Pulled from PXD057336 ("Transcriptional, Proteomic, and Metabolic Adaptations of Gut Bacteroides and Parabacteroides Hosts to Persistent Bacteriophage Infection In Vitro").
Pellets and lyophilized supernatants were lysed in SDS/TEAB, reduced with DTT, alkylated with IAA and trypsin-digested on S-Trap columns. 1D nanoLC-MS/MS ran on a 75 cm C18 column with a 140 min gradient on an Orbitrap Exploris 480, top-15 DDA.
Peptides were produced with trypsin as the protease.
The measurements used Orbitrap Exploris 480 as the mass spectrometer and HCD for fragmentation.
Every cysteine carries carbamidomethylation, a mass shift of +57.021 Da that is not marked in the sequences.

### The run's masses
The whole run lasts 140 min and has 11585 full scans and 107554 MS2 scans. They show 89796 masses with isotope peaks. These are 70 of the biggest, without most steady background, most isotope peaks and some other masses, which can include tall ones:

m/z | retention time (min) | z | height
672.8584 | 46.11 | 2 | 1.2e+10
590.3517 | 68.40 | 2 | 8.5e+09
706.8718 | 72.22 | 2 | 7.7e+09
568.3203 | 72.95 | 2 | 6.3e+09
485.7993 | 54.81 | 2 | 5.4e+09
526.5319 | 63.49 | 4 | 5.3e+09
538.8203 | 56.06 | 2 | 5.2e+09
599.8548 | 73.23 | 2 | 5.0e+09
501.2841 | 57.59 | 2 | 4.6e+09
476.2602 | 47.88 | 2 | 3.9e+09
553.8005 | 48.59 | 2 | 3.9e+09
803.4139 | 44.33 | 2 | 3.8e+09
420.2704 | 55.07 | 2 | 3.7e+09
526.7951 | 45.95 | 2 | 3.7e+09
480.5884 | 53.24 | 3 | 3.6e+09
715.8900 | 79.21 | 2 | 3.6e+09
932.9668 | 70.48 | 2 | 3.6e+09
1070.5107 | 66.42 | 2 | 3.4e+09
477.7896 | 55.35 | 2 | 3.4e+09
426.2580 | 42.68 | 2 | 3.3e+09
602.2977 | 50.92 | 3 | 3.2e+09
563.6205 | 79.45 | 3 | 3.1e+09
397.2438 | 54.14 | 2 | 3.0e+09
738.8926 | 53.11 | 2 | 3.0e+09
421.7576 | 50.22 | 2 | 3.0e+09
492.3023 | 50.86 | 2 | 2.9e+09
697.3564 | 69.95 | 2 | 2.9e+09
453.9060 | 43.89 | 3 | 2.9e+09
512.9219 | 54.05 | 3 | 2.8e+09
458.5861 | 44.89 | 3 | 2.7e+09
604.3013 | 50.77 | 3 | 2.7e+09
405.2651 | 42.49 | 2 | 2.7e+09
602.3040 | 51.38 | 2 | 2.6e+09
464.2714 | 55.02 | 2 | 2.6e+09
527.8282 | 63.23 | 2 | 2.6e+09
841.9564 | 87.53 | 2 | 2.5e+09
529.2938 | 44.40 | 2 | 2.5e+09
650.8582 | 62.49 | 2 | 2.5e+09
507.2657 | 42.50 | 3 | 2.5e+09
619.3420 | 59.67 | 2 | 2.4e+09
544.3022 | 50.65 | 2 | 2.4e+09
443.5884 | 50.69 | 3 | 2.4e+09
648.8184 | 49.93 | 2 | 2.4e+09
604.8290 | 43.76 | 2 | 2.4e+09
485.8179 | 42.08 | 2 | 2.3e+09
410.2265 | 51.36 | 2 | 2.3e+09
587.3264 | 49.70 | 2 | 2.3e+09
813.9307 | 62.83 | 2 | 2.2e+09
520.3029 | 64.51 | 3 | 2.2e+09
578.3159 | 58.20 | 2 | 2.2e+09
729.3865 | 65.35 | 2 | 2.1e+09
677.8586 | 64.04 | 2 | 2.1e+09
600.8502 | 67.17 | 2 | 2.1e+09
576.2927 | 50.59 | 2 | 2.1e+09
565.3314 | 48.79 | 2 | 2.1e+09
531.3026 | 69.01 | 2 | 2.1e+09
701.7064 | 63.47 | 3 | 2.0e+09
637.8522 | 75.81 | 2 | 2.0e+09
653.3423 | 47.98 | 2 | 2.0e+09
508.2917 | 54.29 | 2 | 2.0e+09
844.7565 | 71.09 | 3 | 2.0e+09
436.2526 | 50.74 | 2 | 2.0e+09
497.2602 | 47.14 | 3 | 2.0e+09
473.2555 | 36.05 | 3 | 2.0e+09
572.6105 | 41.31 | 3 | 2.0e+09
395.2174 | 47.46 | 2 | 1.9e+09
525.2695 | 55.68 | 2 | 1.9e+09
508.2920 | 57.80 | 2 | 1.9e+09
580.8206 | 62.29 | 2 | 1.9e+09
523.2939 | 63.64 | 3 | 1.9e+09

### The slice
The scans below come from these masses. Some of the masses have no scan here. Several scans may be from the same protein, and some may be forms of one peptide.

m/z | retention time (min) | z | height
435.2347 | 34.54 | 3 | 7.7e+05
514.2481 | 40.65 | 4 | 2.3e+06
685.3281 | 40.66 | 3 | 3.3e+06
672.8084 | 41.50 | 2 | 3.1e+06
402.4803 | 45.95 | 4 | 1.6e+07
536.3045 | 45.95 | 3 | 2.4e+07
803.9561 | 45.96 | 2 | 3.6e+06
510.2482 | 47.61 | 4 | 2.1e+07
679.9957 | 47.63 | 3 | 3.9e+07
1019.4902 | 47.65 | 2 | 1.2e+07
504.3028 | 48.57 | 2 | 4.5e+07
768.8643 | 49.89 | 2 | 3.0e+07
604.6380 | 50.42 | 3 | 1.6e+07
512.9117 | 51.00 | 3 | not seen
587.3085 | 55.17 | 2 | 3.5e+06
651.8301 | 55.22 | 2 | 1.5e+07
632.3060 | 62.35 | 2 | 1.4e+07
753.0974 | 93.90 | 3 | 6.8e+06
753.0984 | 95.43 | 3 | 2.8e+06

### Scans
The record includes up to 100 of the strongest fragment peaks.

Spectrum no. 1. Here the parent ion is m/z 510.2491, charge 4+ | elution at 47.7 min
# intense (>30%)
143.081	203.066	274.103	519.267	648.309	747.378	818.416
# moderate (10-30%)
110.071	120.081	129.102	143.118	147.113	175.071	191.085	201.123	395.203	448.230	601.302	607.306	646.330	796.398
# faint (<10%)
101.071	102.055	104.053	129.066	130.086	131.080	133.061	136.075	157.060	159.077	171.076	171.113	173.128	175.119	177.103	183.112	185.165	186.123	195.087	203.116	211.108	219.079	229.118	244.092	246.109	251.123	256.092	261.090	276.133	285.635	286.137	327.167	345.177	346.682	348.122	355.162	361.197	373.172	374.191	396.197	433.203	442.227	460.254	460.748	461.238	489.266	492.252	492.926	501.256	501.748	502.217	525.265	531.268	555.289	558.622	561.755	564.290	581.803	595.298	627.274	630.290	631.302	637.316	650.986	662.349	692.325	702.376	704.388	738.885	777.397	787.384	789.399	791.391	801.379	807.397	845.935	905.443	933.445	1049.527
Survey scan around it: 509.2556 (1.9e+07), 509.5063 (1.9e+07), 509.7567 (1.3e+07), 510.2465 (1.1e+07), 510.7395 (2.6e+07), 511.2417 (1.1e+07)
Interpreted peaks: y1 at 147.113; y7 at 807.397; y8++ at 460.748; y9 at 1049.527; y9++ at 525.265; y10++ at 581.803; y11++ at 646.330; y13++ at 738.885; y13+++ at 492.926; y14++ at 796.398; y14+++ at 531.268; y15++ at 845.935; y15+++ at 564.290; y16+++ at 607.306; y17+++ at 650.986; b2 at 219.079; b3 at 348.122; b17+++ at 631.302; y1-H2O at 129.102; y1-NH3 at 130.086; y11-H2O++ at 637.316; a2 at 191.085; imm(E) at 102.055; imm(M) at 104.053
Call: SMEVDGKEIEIDRSNSTK
Confidence: 0.99
Alternative assignments: nothing close
Source protein: Porin family protein (DWX27_03710, A0A3E4KXZ2, Bacteroides intestinalis)
Probable second peptide in the scan: SDAVEASWR (2+), giving y1 at 175.119; b2 at 203.066; b3 at 274.103; y2 at 361.197; b4 at 373.172; y3 at 448.230; b5 at 502.217; y4 at 519.267; y5 at 648.309; y6 at 747.378; y7 at 818.416; y8 at 933.445

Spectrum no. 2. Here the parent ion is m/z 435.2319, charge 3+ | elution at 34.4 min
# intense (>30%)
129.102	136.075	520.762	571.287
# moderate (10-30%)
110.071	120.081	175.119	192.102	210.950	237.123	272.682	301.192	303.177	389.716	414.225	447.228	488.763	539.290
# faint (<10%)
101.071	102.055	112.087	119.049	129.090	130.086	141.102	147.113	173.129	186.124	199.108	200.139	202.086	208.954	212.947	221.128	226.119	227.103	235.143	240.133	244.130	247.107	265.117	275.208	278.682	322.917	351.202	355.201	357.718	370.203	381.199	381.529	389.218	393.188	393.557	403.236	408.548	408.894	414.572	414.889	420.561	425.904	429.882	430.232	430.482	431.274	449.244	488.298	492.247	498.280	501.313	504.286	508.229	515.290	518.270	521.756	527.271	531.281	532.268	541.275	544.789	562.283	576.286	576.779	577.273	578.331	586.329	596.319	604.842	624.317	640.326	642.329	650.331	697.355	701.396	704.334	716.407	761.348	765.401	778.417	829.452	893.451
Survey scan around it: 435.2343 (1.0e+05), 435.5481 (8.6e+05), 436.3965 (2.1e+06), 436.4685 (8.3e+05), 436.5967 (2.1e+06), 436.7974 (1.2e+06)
Interpreted peaks: nothing assigned
Call: unidentified

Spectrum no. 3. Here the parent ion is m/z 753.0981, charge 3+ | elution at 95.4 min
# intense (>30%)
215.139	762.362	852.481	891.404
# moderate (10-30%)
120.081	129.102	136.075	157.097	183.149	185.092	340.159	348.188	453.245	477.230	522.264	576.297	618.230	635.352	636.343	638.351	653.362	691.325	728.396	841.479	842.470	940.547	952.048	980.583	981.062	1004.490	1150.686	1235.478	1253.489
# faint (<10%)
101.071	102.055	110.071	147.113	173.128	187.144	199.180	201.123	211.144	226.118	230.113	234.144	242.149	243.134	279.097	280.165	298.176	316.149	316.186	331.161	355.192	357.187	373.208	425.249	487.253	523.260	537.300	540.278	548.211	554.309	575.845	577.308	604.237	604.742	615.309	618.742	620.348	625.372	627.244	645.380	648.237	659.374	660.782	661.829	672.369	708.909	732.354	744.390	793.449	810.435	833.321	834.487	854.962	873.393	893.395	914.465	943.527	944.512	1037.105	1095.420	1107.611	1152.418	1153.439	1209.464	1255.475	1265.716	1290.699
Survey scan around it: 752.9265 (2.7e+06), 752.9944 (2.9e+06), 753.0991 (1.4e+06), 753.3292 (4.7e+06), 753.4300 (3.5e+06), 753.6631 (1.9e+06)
Interpreted peaks: y1 at 147.113; y3 at 373.208; y4 at 487.253; y5 at 615.309; y6 at 728.396; y7 at 841.479; y8 at 940.547; y10 at 1150.686; y10++ at 575.845; y11 at 1265.716; y17++ at 952.048; y19++ at 1037.105; b2 at 185.092; b3 at 298.176; b8 at 793.449; b11 at 1107.611; b11++ at 554.309; b13++ at 659.374; b14++ at 708.909; y1-H2O at 129.102; y17-NH3++ at 943.527; b3-H2O at 280.165; a2 at 157.097; imm(Q) at 101.071; imm(E) at 102.055
Call: SPLGPIEVAKDPIVLIQNPEK
Confidence: 0.99
Alternative assignments: nothing close
Source protein: Glycosyl hydrolase, family 43 (HMPREF2531_05069, A0A139KNK8, Bacteroides intestinalis)
Probable second peptide in the scan: YDTMHGQFDGTIEADVENSK (3+), giving y2 at 234.144; b2 at 279.097; y3 at 348.188; y4 at 477.230; y5 at 576.297; y6 at 691.325; y7 at 762.362; b7 at 833.321; y8 at 891.404; y9 at 1004.490; b9 at 1095.420; b11 at 1253.489

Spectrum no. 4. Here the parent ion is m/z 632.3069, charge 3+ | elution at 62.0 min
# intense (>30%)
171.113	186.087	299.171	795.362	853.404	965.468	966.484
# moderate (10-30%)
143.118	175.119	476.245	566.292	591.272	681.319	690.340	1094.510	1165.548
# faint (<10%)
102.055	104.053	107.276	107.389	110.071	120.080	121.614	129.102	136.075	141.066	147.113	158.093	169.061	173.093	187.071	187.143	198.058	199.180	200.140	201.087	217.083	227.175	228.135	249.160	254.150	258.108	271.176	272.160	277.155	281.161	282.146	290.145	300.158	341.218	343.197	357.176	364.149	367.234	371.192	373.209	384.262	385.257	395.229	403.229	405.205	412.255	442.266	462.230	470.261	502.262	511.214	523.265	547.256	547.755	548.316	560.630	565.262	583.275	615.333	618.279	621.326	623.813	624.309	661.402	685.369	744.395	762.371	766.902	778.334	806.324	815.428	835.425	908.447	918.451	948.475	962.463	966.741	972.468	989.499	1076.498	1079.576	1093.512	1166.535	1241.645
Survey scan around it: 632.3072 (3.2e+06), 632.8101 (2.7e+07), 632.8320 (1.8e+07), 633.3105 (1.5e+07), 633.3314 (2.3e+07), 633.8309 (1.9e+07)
Interpreted peaks: nothing assigned
Call: no confident match
Seems to contain ions of: ANLIYVDATER (2+), giving y1 at 175.119; b2 at 186.087; b3 at 299.171; b4 at 412.255; y4 at 476.245; y5 at 591.272; y6 at 690.340; y7 at 853.404; y8 at 966.484; y9 at 1079.576

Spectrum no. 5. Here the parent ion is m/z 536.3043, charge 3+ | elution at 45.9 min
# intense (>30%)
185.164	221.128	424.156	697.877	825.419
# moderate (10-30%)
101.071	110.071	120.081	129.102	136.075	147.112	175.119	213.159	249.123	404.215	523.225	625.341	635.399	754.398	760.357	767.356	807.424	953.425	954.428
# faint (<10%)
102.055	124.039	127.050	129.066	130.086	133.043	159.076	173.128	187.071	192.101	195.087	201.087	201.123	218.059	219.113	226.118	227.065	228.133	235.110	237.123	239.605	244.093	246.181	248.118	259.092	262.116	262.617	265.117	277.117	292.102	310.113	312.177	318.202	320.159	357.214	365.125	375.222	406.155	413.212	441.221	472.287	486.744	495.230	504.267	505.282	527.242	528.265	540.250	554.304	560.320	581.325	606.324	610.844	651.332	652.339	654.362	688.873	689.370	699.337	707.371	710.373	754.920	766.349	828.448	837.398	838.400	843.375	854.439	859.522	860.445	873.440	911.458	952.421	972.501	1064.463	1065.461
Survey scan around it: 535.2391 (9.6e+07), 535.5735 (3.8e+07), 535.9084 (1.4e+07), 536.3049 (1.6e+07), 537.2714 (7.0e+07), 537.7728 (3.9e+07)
Interpreted peaks: y1 at 175.119; y5 at 635.399; y5++ at 318.202; y10++ at 560.320; y11++ at 610.844; y12++ at 654.362; y13++ at 697.877; b2 at 213.159; b10 at 972.501; y13-H2O++ at 688.873; y13-NH3++ at 689.370; a2 at 185.164; imm(H) at 110.071
Call: VISSTGGVRDPHILR
Confidence: 0.90
Alternative assignments: nothing close
Source protein: Glycosyl hydrolase, family 43 (HMPREF2531_05069, A0A139KNK8, Bacteroides intestinalis)
Probable second peptide in the scan: HGDNVQDADFEEVK (3+), giving y1 at 147.112; b2 at 195.087; y2 at 246.181; b3 at 310.113; y3 at 375.222; b4 at 424.156; y4 at 504.267; b5 at 523.225; y5 at 651.332; y7 at 837.398; y8 at 952.421

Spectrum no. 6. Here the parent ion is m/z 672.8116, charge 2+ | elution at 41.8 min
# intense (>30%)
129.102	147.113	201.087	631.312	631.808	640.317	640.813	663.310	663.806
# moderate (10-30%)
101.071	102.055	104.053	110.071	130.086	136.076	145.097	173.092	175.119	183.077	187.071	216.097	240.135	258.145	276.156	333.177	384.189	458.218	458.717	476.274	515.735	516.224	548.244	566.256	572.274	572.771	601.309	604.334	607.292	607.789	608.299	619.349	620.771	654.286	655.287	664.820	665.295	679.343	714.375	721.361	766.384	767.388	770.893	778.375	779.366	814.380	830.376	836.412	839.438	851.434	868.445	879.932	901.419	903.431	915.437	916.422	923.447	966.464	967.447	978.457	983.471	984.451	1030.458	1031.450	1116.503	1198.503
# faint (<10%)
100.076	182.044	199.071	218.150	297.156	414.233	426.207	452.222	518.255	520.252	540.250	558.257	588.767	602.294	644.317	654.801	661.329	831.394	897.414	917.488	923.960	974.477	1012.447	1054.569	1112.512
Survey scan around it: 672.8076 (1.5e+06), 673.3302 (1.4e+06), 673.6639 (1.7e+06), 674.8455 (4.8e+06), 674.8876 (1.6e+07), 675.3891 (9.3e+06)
Interpreted peaks: y1 at 147.113; y2 at 276.156; y3 at 333.177; y5 at 518.255; y6 at 665.295; y7 at 778.375; y8 at 915.437; y8++ at 458.218; y9 at 1030.458; y9++ at 515.735; y10++ at 572.274; y11++ at 607.789; b2 at 201.087; b5 at 566.256; b6 at 679.343; b8 at 897.414; y1-H2O at 129.102; y1-NH3 at 130.086; y2-H2O at 258.145; y7-CH4SO at 714.375; y8-CH4SO at 851.434; y9-CH4SO at 966.464; y9-H2O at 1012.447; b2-H2O at 183.077; b5-H2O at 548.244; b6-H2O at 661.329; a1 at 102.055; a2 at 173.092; precursor-CH4SO++ at 640.317; precursor-H2O++ at 663.310; precursor-NH3++ at 663.806; imm(M) at 104.053; imm(H) at 110.071; y8++ isotope at 458.717; y10++ isotope at 572.771; precursor-CH4SO++ isotope at 640.813
Call: EAIDHLM(ox)ANGEK via the M+1 peak
Confidence: 0.90
Alternative assignments: VDFDTISYAGEK (0.05)
Source protein: Pyruvate:ferredoxin (Flavodoxin) oxidoreductase (nifJ, A0AAQ0LLQ6, Bacteroides intestinalis)

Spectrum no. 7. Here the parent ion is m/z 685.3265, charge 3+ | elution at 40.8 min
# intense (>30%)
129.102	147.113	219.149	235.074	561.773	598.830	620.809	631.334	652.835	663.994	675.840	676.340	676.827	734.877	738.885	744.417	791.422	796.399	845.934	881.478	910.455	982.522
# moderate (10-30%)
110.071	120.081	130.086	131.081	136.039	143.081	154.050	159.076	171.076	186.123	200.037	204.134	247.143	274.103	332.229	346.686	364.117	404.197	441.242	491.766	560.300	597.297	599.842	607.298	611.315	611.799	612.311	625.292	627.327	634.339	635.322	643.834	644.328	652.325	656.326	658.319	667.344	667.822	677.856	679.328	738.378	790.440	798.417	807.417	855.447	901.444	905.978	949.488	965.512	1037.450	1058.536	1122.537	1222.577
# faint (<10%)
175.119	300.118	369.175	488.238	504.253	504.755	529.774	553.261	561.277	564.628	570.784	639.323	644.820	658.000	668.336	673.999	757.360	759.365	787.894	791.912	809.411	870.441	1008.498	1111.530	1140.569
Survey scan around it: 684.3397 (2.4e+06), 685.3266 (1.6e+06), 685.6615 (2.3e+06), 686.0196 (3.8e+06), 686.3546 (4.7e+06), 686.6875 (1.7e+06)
Compared with scan 1, this peptide measures about 15.99 Da heavier. Recurring here: scan 1's y1, y13++, y14++ and y15++. Shifted by that mass: that scan's b2 to 235.074, b3 to 364.117.
Interpreted peaks: y1 at 147.113; y6++ at 346.686; y7++ at 404.197; y13++ at 738.885; y14++ at 796.399; y15++ at 845.934; y16++ at 910.455; b2 at 235.074; b3 at 364.117; y1-H2O at 129.102; y1-NH3 at 130.086; y16-H2O++ at 901.444; b2-CH4SO at 171.076; b3-CH4SO at 300.118; precursor-CH4SO+++ at 663.994; precursor-H2O+++ at 679.328
Call: SM(ox)EVDGKEIEIDRSNSTK
Confidence: 0.90
Alternative assignments: nothing close
Source protein: Porin family protein (DWX27_03710, A0A3E4KXZ2, Bacteroides intestinalis)

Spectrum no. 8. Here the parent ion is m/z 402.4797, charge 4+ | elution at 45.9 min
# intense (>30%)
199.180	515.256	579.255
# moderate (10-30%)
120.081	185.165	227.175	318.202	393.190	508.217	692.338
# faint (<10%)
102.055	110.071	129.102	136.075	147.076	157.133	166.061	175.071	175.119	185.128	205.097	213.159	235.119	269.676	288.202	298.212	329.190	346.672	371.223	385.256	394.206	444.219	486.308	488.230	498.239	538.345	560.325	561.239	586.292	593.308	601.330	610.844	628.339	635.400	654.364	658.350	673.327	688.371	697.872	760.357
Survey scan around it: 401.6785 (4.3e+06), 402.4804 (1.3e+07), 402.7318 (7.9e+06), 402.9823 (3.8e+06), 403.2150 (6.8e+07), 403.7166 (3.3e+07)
Same neutral mass as scan 5, at another charge and at about the same time. The peaks in common include scan 5's b2, y1, y5, y5++, y10++, y11++, y12++ and y13++.
Interpreted peaks: y1 at 175.119; y2 at 288.202; y4 at 538.345; y4++ at 269.676; y5 at 635.400; y5++ at 318.202; y10++ at 560.325; y11++ at 610.844; y12++ at 654.364; y13++ at 697.872; b2 at 213.159; a2 at 185.165; imm(H) at 110.071
Call: VISSTGGVRDPHILR
Confidence: 0.99
Alternative assignments: nothing close
Source protein: Glycosyl hydrolase, family 43 (HMPREF2531_05069, A0A139KNK8, Bacteroides intestinalis)
Probable second peptide in the scan: LIADAM(ox)R (2+), giving b2 at 227.175; b3 at 298.212; y3 at 393.190; y4 at 508.217; y5 at 579.255; y6 at 692.338

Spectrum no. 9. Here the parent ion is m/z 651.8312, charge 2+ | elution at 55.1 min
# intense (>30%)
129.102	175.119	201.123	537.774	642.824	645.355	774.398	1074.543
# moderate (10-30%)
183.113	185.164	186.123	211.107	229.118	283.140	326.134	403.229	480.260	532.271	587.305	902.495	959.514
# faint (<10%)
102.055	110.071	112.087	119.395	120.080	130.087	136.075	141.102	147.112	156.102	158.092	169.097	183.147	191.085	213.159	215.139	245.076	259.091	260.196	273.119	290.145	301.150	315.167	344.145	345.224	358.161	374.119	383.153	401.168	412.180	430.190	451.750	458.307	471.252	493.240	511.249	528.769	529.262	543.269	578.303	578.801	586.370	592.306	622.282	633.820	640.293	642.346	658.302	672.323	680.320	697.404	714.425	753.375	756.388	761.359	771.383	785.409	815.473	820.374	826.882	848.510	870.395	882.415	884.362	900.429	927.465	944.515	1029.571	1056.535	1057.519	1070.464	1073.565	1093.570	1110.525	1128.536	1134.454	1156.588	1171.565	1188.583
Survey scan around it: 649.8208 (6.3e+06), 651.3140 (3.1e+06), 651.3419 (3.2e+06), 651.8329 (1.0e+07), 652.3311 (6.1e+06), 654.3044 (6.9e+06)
Interpreted peaks: y1 at 175.119; y2 at 290.145; y3 at 403.229; y4 at 532.271; y5 at 645.355; y6 at 774.398; y7 at 902.495; y7++ at 451.750; y8 at 959.514; y8++ at 480.260; y9 at 1074.543; y9++ at 537.774; y10++ at 587.305; b2 at 229.118; b3 at 344.145; b4 at 401.168; b5 at 529.262; b6 at 658.302; b7 at 771.383; b8 at 900.429; b10 at 1128.536; y1-NH3 at 158.092; y2-NH3 at 273.119; y6-H2O at 756.388; y8-H2O++ at 471.252; y9-H2O at 1056.535; y9-NH3 at 1057.519; y9-H2O++ at 528.769; y10-NH3 at 1156.588; y10-H2O++ at 578.303; y10-NH3++ at 578.801; b2-H2O at 211.107; b3-H2O at 326.134; b4-H2O at 383.153; b5-H2O at 511.249; b6-H2O at 640.293; b7-H2O at 753.375; b8-H2O at 882.415; b10-H2O at 1110.525; a1 at 102.055; a2 at 201.123; precursor-H2O++ at 642.824; int. GK at 186.123; int. DGK at 301.150; int. GKE at 315.167; int. EID at 358.161; int. DGKE at 430.190; imm(R-NH3) at 112.087
Call: EVDGKEIEIDR
Confidence: 0.99
Alternative assignments: nothing close
Source protein: Porin family protein (DWX27_03710, A0A3E4KXZ2, Bacteroides intestinalis)

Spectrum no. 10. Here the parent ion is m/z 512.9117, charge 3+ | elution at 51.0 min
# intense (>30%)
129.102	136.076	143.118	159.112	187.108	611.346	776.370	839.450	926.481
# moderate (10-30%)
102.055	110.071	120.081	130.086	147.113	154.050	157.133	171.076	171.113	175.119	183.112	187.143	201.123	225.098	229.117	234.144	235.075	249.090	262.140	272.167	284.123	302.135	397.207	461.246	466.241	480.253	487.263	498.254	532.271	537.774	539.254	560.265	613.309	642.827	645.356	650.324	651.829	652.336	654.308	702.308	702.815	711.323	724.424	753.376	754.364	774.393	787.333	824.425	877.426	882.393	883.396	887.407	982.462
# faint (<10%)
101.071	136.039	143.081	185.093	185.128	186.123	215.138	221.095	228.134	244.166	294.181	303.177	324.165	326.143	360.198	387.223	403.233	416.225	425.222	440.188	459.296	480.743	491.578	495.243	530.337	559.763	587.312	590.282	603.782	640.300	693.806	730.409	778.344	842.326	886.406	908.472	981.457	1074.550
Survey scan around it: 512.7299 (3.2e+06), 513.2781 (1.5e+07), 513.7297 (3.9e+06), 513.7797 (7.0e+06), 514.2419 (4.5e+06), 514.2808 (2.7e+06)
Against scan 7, this peptide measures about 517.24 Da lighter. Shared peaks include that scan's b2. Moved by the same mass, divided by the ion's charge: scan 7's y14++ to 537.774 (y9++ here), y15++ to 587.312 (y10++ here), y16++ to 651.829 (y11++ here).
Interpreted peaks: y1 at 175.119; y3 at 403.233; y4 at 532.271; y5 at 645.356; y6 at 774.393; y9 at 1074.550; y9++ at 537.774; y10++ at 587.312; y11++ at 651.829; b2 at 235.075; y11-H2O++ at 642.827; b2-CH4SO at 171.076; precursor-CH4SO+++ at 491.578; imm(E) at 102.055; y11++ isotope at 652.336
Call: SM(ox)EVDGKEIEIDR
Confidence: 0.90
Alternative assignments: nothing close
Source protein: Porin family protein (DWX27_03710, A0A3E4KXZ2, Bacteroides intestinalis)
Probable second peptide in the scan: VSDIITYSK (2+), giving y1 at 147.113; b2 at 187.108; y2 at 234.144; b3 at 302.135; y3 at 397.207; y4 at 498.254; y6 at 724.424; y7 at 839.450; y8 at 926.481

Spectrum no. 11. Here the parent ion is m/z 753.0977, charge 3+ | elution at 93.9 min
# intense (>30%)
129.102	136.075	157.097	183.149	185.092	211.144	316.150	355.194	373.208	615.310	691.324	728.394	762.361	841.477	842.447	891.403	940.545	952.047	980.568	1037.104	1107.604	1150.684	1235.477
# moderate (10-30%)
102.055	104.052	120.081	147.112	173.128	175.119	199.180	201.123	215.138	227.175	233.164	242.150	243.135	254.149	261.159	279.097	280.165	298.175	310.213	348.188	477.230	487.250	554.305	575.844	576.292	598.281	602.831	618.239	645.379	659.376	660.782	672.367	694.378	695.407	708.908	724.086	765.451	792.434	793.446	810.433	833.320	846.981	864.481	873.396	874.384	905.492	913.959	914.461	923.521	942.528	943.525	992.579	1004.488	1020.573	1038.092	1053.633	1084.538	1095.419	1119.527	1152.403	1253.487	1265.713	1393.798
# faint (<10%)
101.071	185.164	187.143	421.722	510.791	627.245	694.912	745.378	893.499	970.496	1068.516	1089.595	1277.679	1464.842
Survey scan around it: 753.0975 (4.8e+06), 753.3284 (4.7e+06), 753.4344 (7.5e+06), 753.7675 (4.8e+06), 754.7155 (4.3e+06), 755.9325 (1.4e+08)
Same precursor as scan 3, but 2 min earlier. Shared peaks include scan 3's y6, y7, y8, y10, y10++, y11, y17++ and y19++.
Interpreted peaks: y1 at 147.112; y3 at 373.208; y4 at 487.250; y5 at 615.310; y6 at 728.394; y7 at 841.477; y8 at 940.545; y9 at 1053.633; y10 at 1150.684; y10++ at 575.844; y11 at 1265.713; y12 at 1393.798; y13 at 1464.842; y15++ at 846.981; y17++ at 952.047; y18++ at 980.568; y19++ at 1037.104; y20+++ at 724.086; b2 at 185.092; b3 at 298.175; b4 at 355.194; b7 at 694.378; b8 at 793.446; b9 at 864.481; b10 at 992.579; b11 at 1107.604; b11++ at 554.305; b12++ at 602.831; b13++ at 659.376; b14++ at 708.908; b15++ at 765.451; y1-H2O at 129.102; y5-NH3 at 598.281; y8-NH3 at 923.521; y17-NH3++ at 943.525; b3-H2O at 280.165; b11-H2O at 1089.595; a2 at 157.097; int. PL-CO at 183.149; int. LI-CO at 199.180; int. PL at 211.144; int. IE-CO at 215.138; int. LI at 227.175; int. IQ at 242.150; int. IE at 243.135; int. PIV at 310.213; imm(Q) at 101.071; imm(E) at 102.055
Call: SPLGPIEVAKDPIVLIQNPEK
Confidence: 0.99
Alternative assignments: nothing close
Source protein: Glycosyl hydrolase, family 43 (HMPREF2531_05069, A0A139KNK8, Bacteroides intestinalis)
Probable second peptide in the scan: YDTMHGQFDGTIEADVENSK (3+), giving b2 at 279.097; y3 at 348.188; y4 at 477.230; y6 at 691.324; y7 at 762.361; b7 at 833.320; y8 at 891.403; y9 at 1004.488; b9 at 1095.419; b11 at 1253.487

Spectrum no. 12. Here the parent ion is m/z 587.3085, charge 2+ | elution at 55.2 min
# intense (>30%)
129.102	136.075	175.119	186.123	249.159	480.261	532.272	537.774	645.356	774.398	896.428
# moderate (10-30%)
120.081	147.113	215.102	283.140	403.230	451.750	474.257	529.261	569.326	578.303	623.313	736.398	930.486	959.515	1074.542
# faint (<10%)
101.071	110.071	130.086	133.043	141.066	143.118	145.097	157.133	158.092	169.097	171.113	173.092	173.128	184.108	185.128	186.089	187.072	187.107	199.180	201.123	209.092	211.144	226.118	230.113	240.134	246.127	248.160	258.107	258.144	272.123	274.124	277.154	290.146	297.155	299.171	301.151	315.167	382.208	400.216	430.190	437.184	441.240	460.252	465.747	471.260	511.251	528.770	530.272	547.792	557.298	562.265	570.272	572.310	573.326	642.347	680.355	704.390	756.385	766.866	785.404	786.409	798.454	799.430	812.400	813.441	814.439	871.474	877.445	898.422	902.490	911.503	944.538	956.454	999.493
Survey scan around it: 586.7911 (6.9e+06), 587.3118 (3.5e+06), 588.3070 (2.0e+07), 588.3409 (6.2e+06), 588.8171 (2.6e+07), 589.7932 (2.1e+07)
Against scan 9, the neutral mass is about 129.05 Da lighter. The peaks in common include that scan's y5, y6, y7, y7++, y8, y8++, y9 and y9++. Moved by the same mass: that scan's b3 to 215.102 (b2 here), b4 to 272.123 (b3 here), b5 to 400.216 (b4 here), b6 to 529.261 (b5 here), b7 to 642.347 (b6 here).
Interpreted peaks: y1 at 175.119; y2 at 290.146; y3 at 403.230; y4 at 532.272; y5 at 645.356; y6 at 774.398; y7 at 902.490; y7++ at 451.750; y8 at 959.515; y8++ at 480.261; y9 at 1074.542; y9++ at 537.774; b2 at 215.102; b3 at 272.123; b4 at 400.216; b5 at 529.261; b6 at 642.347; b9 at 999.493; y1-NH3 at 158.092; y6-H2O at 756.385; y8-H2O++ at 471.260; y9-H2O++ at 528.770; b4-H2O at 382.208; b5-H2O at 511.251; a2 at 187.107; precursor-H2O++ at 578.303; int. GK at 186.123; int. KE-H2O at 240.134; int. KE at 258.144; int. GKE-H2O at 297.155; int. DGK at 301.151; int. GKE at 315.167; int. DGKE at 430.190
Call: VDGKEIEIDR
Confidence: 0.99
Alternative assignments: nothing close
Source protein: Porin family protein (DWX27_03710, A0A3E4KXZ2, Bacteroides intestinalis)

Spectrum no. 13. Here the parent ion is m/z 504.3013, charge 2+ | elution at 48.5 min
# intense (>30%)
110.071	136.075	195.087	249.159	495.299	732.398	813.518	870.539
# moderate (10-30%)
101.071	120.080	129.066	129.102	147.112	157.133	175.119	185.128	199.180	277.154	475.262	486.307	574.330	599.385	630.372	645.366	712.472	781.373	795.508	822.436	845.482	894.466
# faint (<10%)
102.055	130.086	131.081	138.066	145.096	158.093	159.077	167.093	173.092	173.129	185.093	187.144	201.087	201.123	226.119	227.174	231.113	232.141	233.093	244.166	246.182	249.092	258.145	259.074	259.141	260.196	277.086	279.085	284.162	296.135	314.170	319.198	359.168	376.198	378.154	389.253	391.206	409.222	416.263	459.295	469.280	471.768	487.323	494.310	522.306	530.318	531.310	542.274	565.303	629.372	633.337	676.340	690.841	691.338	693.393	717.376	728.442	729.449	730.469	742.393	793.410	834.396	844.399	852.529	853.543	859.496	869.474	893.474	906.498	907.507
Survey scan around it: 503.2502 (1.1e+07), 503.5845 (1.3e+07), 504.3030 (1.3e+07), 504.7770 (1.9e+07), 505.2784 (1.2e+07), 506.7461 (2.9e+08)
Interpreted peaks: y1 at 175.119; y3 at 389.253; y4 at 486.307; y5 at 599.385; y6 at 712.472; y7 at 813.518; y8 at 870.539; b2 at 195.087; b3 at 296.135; b4 at 409.222; b5 at 522.306; y1-NH3 at 158.093; y2-NH3 at 259.141; y4-NH3 at 469.280; y7-H2O at 795.508; y8-H2O at 852.529; b4-H2O at 391.206; a2 at 167.093; a5 at 494.310; precursor-H2O++ at 495.299; imm(H) at 110.071
Call: HGTIIPITR
Confidence: 0.99
Alternative assignments: nothing close
Source protein: Glycosyl hydrolase, family 43 (HMPREF2531_05069, A0A139KNK8, Bacteroides intestinalis)
Probable second peptide in the scan: YLSAVVNSR (2+), giving b2 at 277.154; y4 at 475.262; y5 at 574.330; y6 at 645.366; y7 at 732.398; y8 at 845.482

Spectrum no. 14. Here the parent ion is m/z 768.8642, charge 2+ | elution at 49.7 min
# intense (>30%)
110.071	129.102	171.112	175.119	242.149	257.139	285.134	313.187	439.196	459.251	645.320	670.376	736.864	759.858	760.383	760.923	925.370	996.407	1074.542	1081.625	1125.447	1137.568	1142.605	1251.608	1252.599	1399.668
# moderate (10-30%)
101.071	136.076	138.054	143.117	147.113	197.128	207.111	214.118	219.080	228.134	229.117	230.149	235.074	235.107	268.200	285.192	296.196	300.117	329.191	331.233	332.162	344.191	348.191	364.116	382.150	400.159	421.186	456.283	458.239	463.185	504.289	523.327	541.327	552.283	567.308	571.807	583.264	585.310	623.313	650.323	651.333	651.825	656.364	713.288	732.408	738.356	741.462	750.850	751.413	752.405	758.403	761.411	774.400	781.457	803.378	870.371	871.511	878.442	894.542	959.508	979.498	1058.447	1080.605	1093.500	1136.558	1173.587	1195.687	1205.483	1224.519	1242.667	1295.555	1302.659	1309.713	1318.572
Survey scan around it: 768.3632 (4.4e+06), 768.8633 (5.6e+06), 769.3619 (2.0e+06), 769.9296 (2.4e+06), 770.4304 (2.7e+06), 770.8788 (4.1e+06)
The same neutral mass as scan 10, in a different charge state. Recurring here: that scan's b2, y1, y6, y9 and y11++.
Interpreted peaks: y1 at 175.119; y6 at 774.400; y8 at 959.508; y9 at 1074.542; y11 at 1302.659; y11++ at 651.825; b2 at 235.074; b3 at 364.116; b4 at 463.185; b3-CH4SO at 300.117; precursor-CH4SO++ at 736.864; precursor-H2O++ at 759.858
Call: SM(ox)EVDGKEIEIDR
Confidence: 0.90
Alternative assignments: nothing close
Source protein: Porin family protein (DWX27_03710, A0A3E4KXZ2, Bacteroides intestinalis)
Probable second peptide in the scan: VAAAVEAPDYENCK (2+), giving y1 at 147.113; b2 at 171.112; b3 at 242.149; b4 at 313.187; y3 at 421.186; y5 at 713.288; y7 at 925.370; y8 at 996.407; y9 at 1125.447; y10 at 1224.519; y11 at 1295.555

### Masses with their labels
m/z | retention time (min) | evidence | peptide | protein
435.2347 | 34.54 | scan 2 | unlabelled | -
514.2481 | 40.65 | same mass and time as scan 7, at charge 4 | SM(ox)EVDGKEIEIDRSNSTK | Porin family protein (A0A3E4KXZ2)
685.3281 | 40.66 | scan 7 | SM(ox)EVDGKEIEIDRSNSTK | Porin family protein (A0A3E4KXZ2)
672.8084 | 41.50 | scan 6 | EAIDHLM(ox)ANGEK via the M+1 peak | nifJ
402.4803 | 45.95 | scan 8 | VISSTGGVRDPHILR | Glycosyl hydrolase, family 43 (A0A139KNK8)
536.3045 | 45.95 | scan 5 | VISSTGGVRDPHILR | Glycosyl hydrolase, family 43 (A0A139KNK8)
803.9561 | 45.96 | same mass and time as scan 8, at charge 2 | VISSTGGVRDPHILR | Glycosyl hydrolase, family 43 (A0A139KNK8)
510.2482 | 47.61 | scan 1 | SMEVDGKEIEIDRSNSTK | Porin family protein (A0A3E4KXZ2)
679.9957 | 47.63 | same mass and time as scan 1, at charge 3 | SMEVDGKEIEIDRSNSTK | Porin family protein (A0A3E4KXZ2)
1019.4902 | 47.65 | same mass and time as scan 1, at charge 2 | SMEVDGKEIEIDRSNSTK | Porin family protein (A0A3E4KXZ2)
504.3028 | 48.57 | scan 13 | HGTIIPITR | Glycosyl hydrolase, family 43 (A0A139KNK8)
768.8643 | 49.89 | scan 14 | SM(ox)EVDGKEIEIDR | Porin family protein (A0A3E4KXZ2)
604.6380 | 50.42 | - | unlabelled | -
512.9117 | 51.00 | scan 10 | SM(ox)EVDGKEIEIDR | Porin family protein (A0A3E4KXZ2)
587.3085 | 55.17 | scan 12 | VDGKEIEIDR | Porin family protein (A0A3E4KXZ2)
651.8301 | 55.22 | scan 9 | EVDGKEIEIDR | Porin family protein (A0A3E4KXZ2)
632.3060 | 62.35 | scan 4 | unlabelled | -
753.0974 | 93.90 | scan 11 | SPLGPIEVAKDPIVLIQNPEK | Glycosyl hydrolase, family 43 (A0A139KNK8)
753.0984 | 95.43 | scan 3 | SPLGPIEVAKDPIVLIQNPEK | Glycosyl hydrolase, family 43 (A0A139KNK8)

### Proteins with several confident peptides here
- Scans 1, 7, 9, 10, 12 and 14: 4 peptides of Porin family protein (DWX27_03710, A0A3E4KXZ2, Bacteroides intestinalis). These scans cover residues 111-128 of its 171 residues.
- Scans 3, 5, 8, 11 and 13: 3 peptides of Glycosyl hydrolase, family 43 (HMPREF2531_05069, A0A139KNK8, Bacteroides intestinalis). These scans cover residues 78-92, 310-318 and 563-583 of its 644 residues.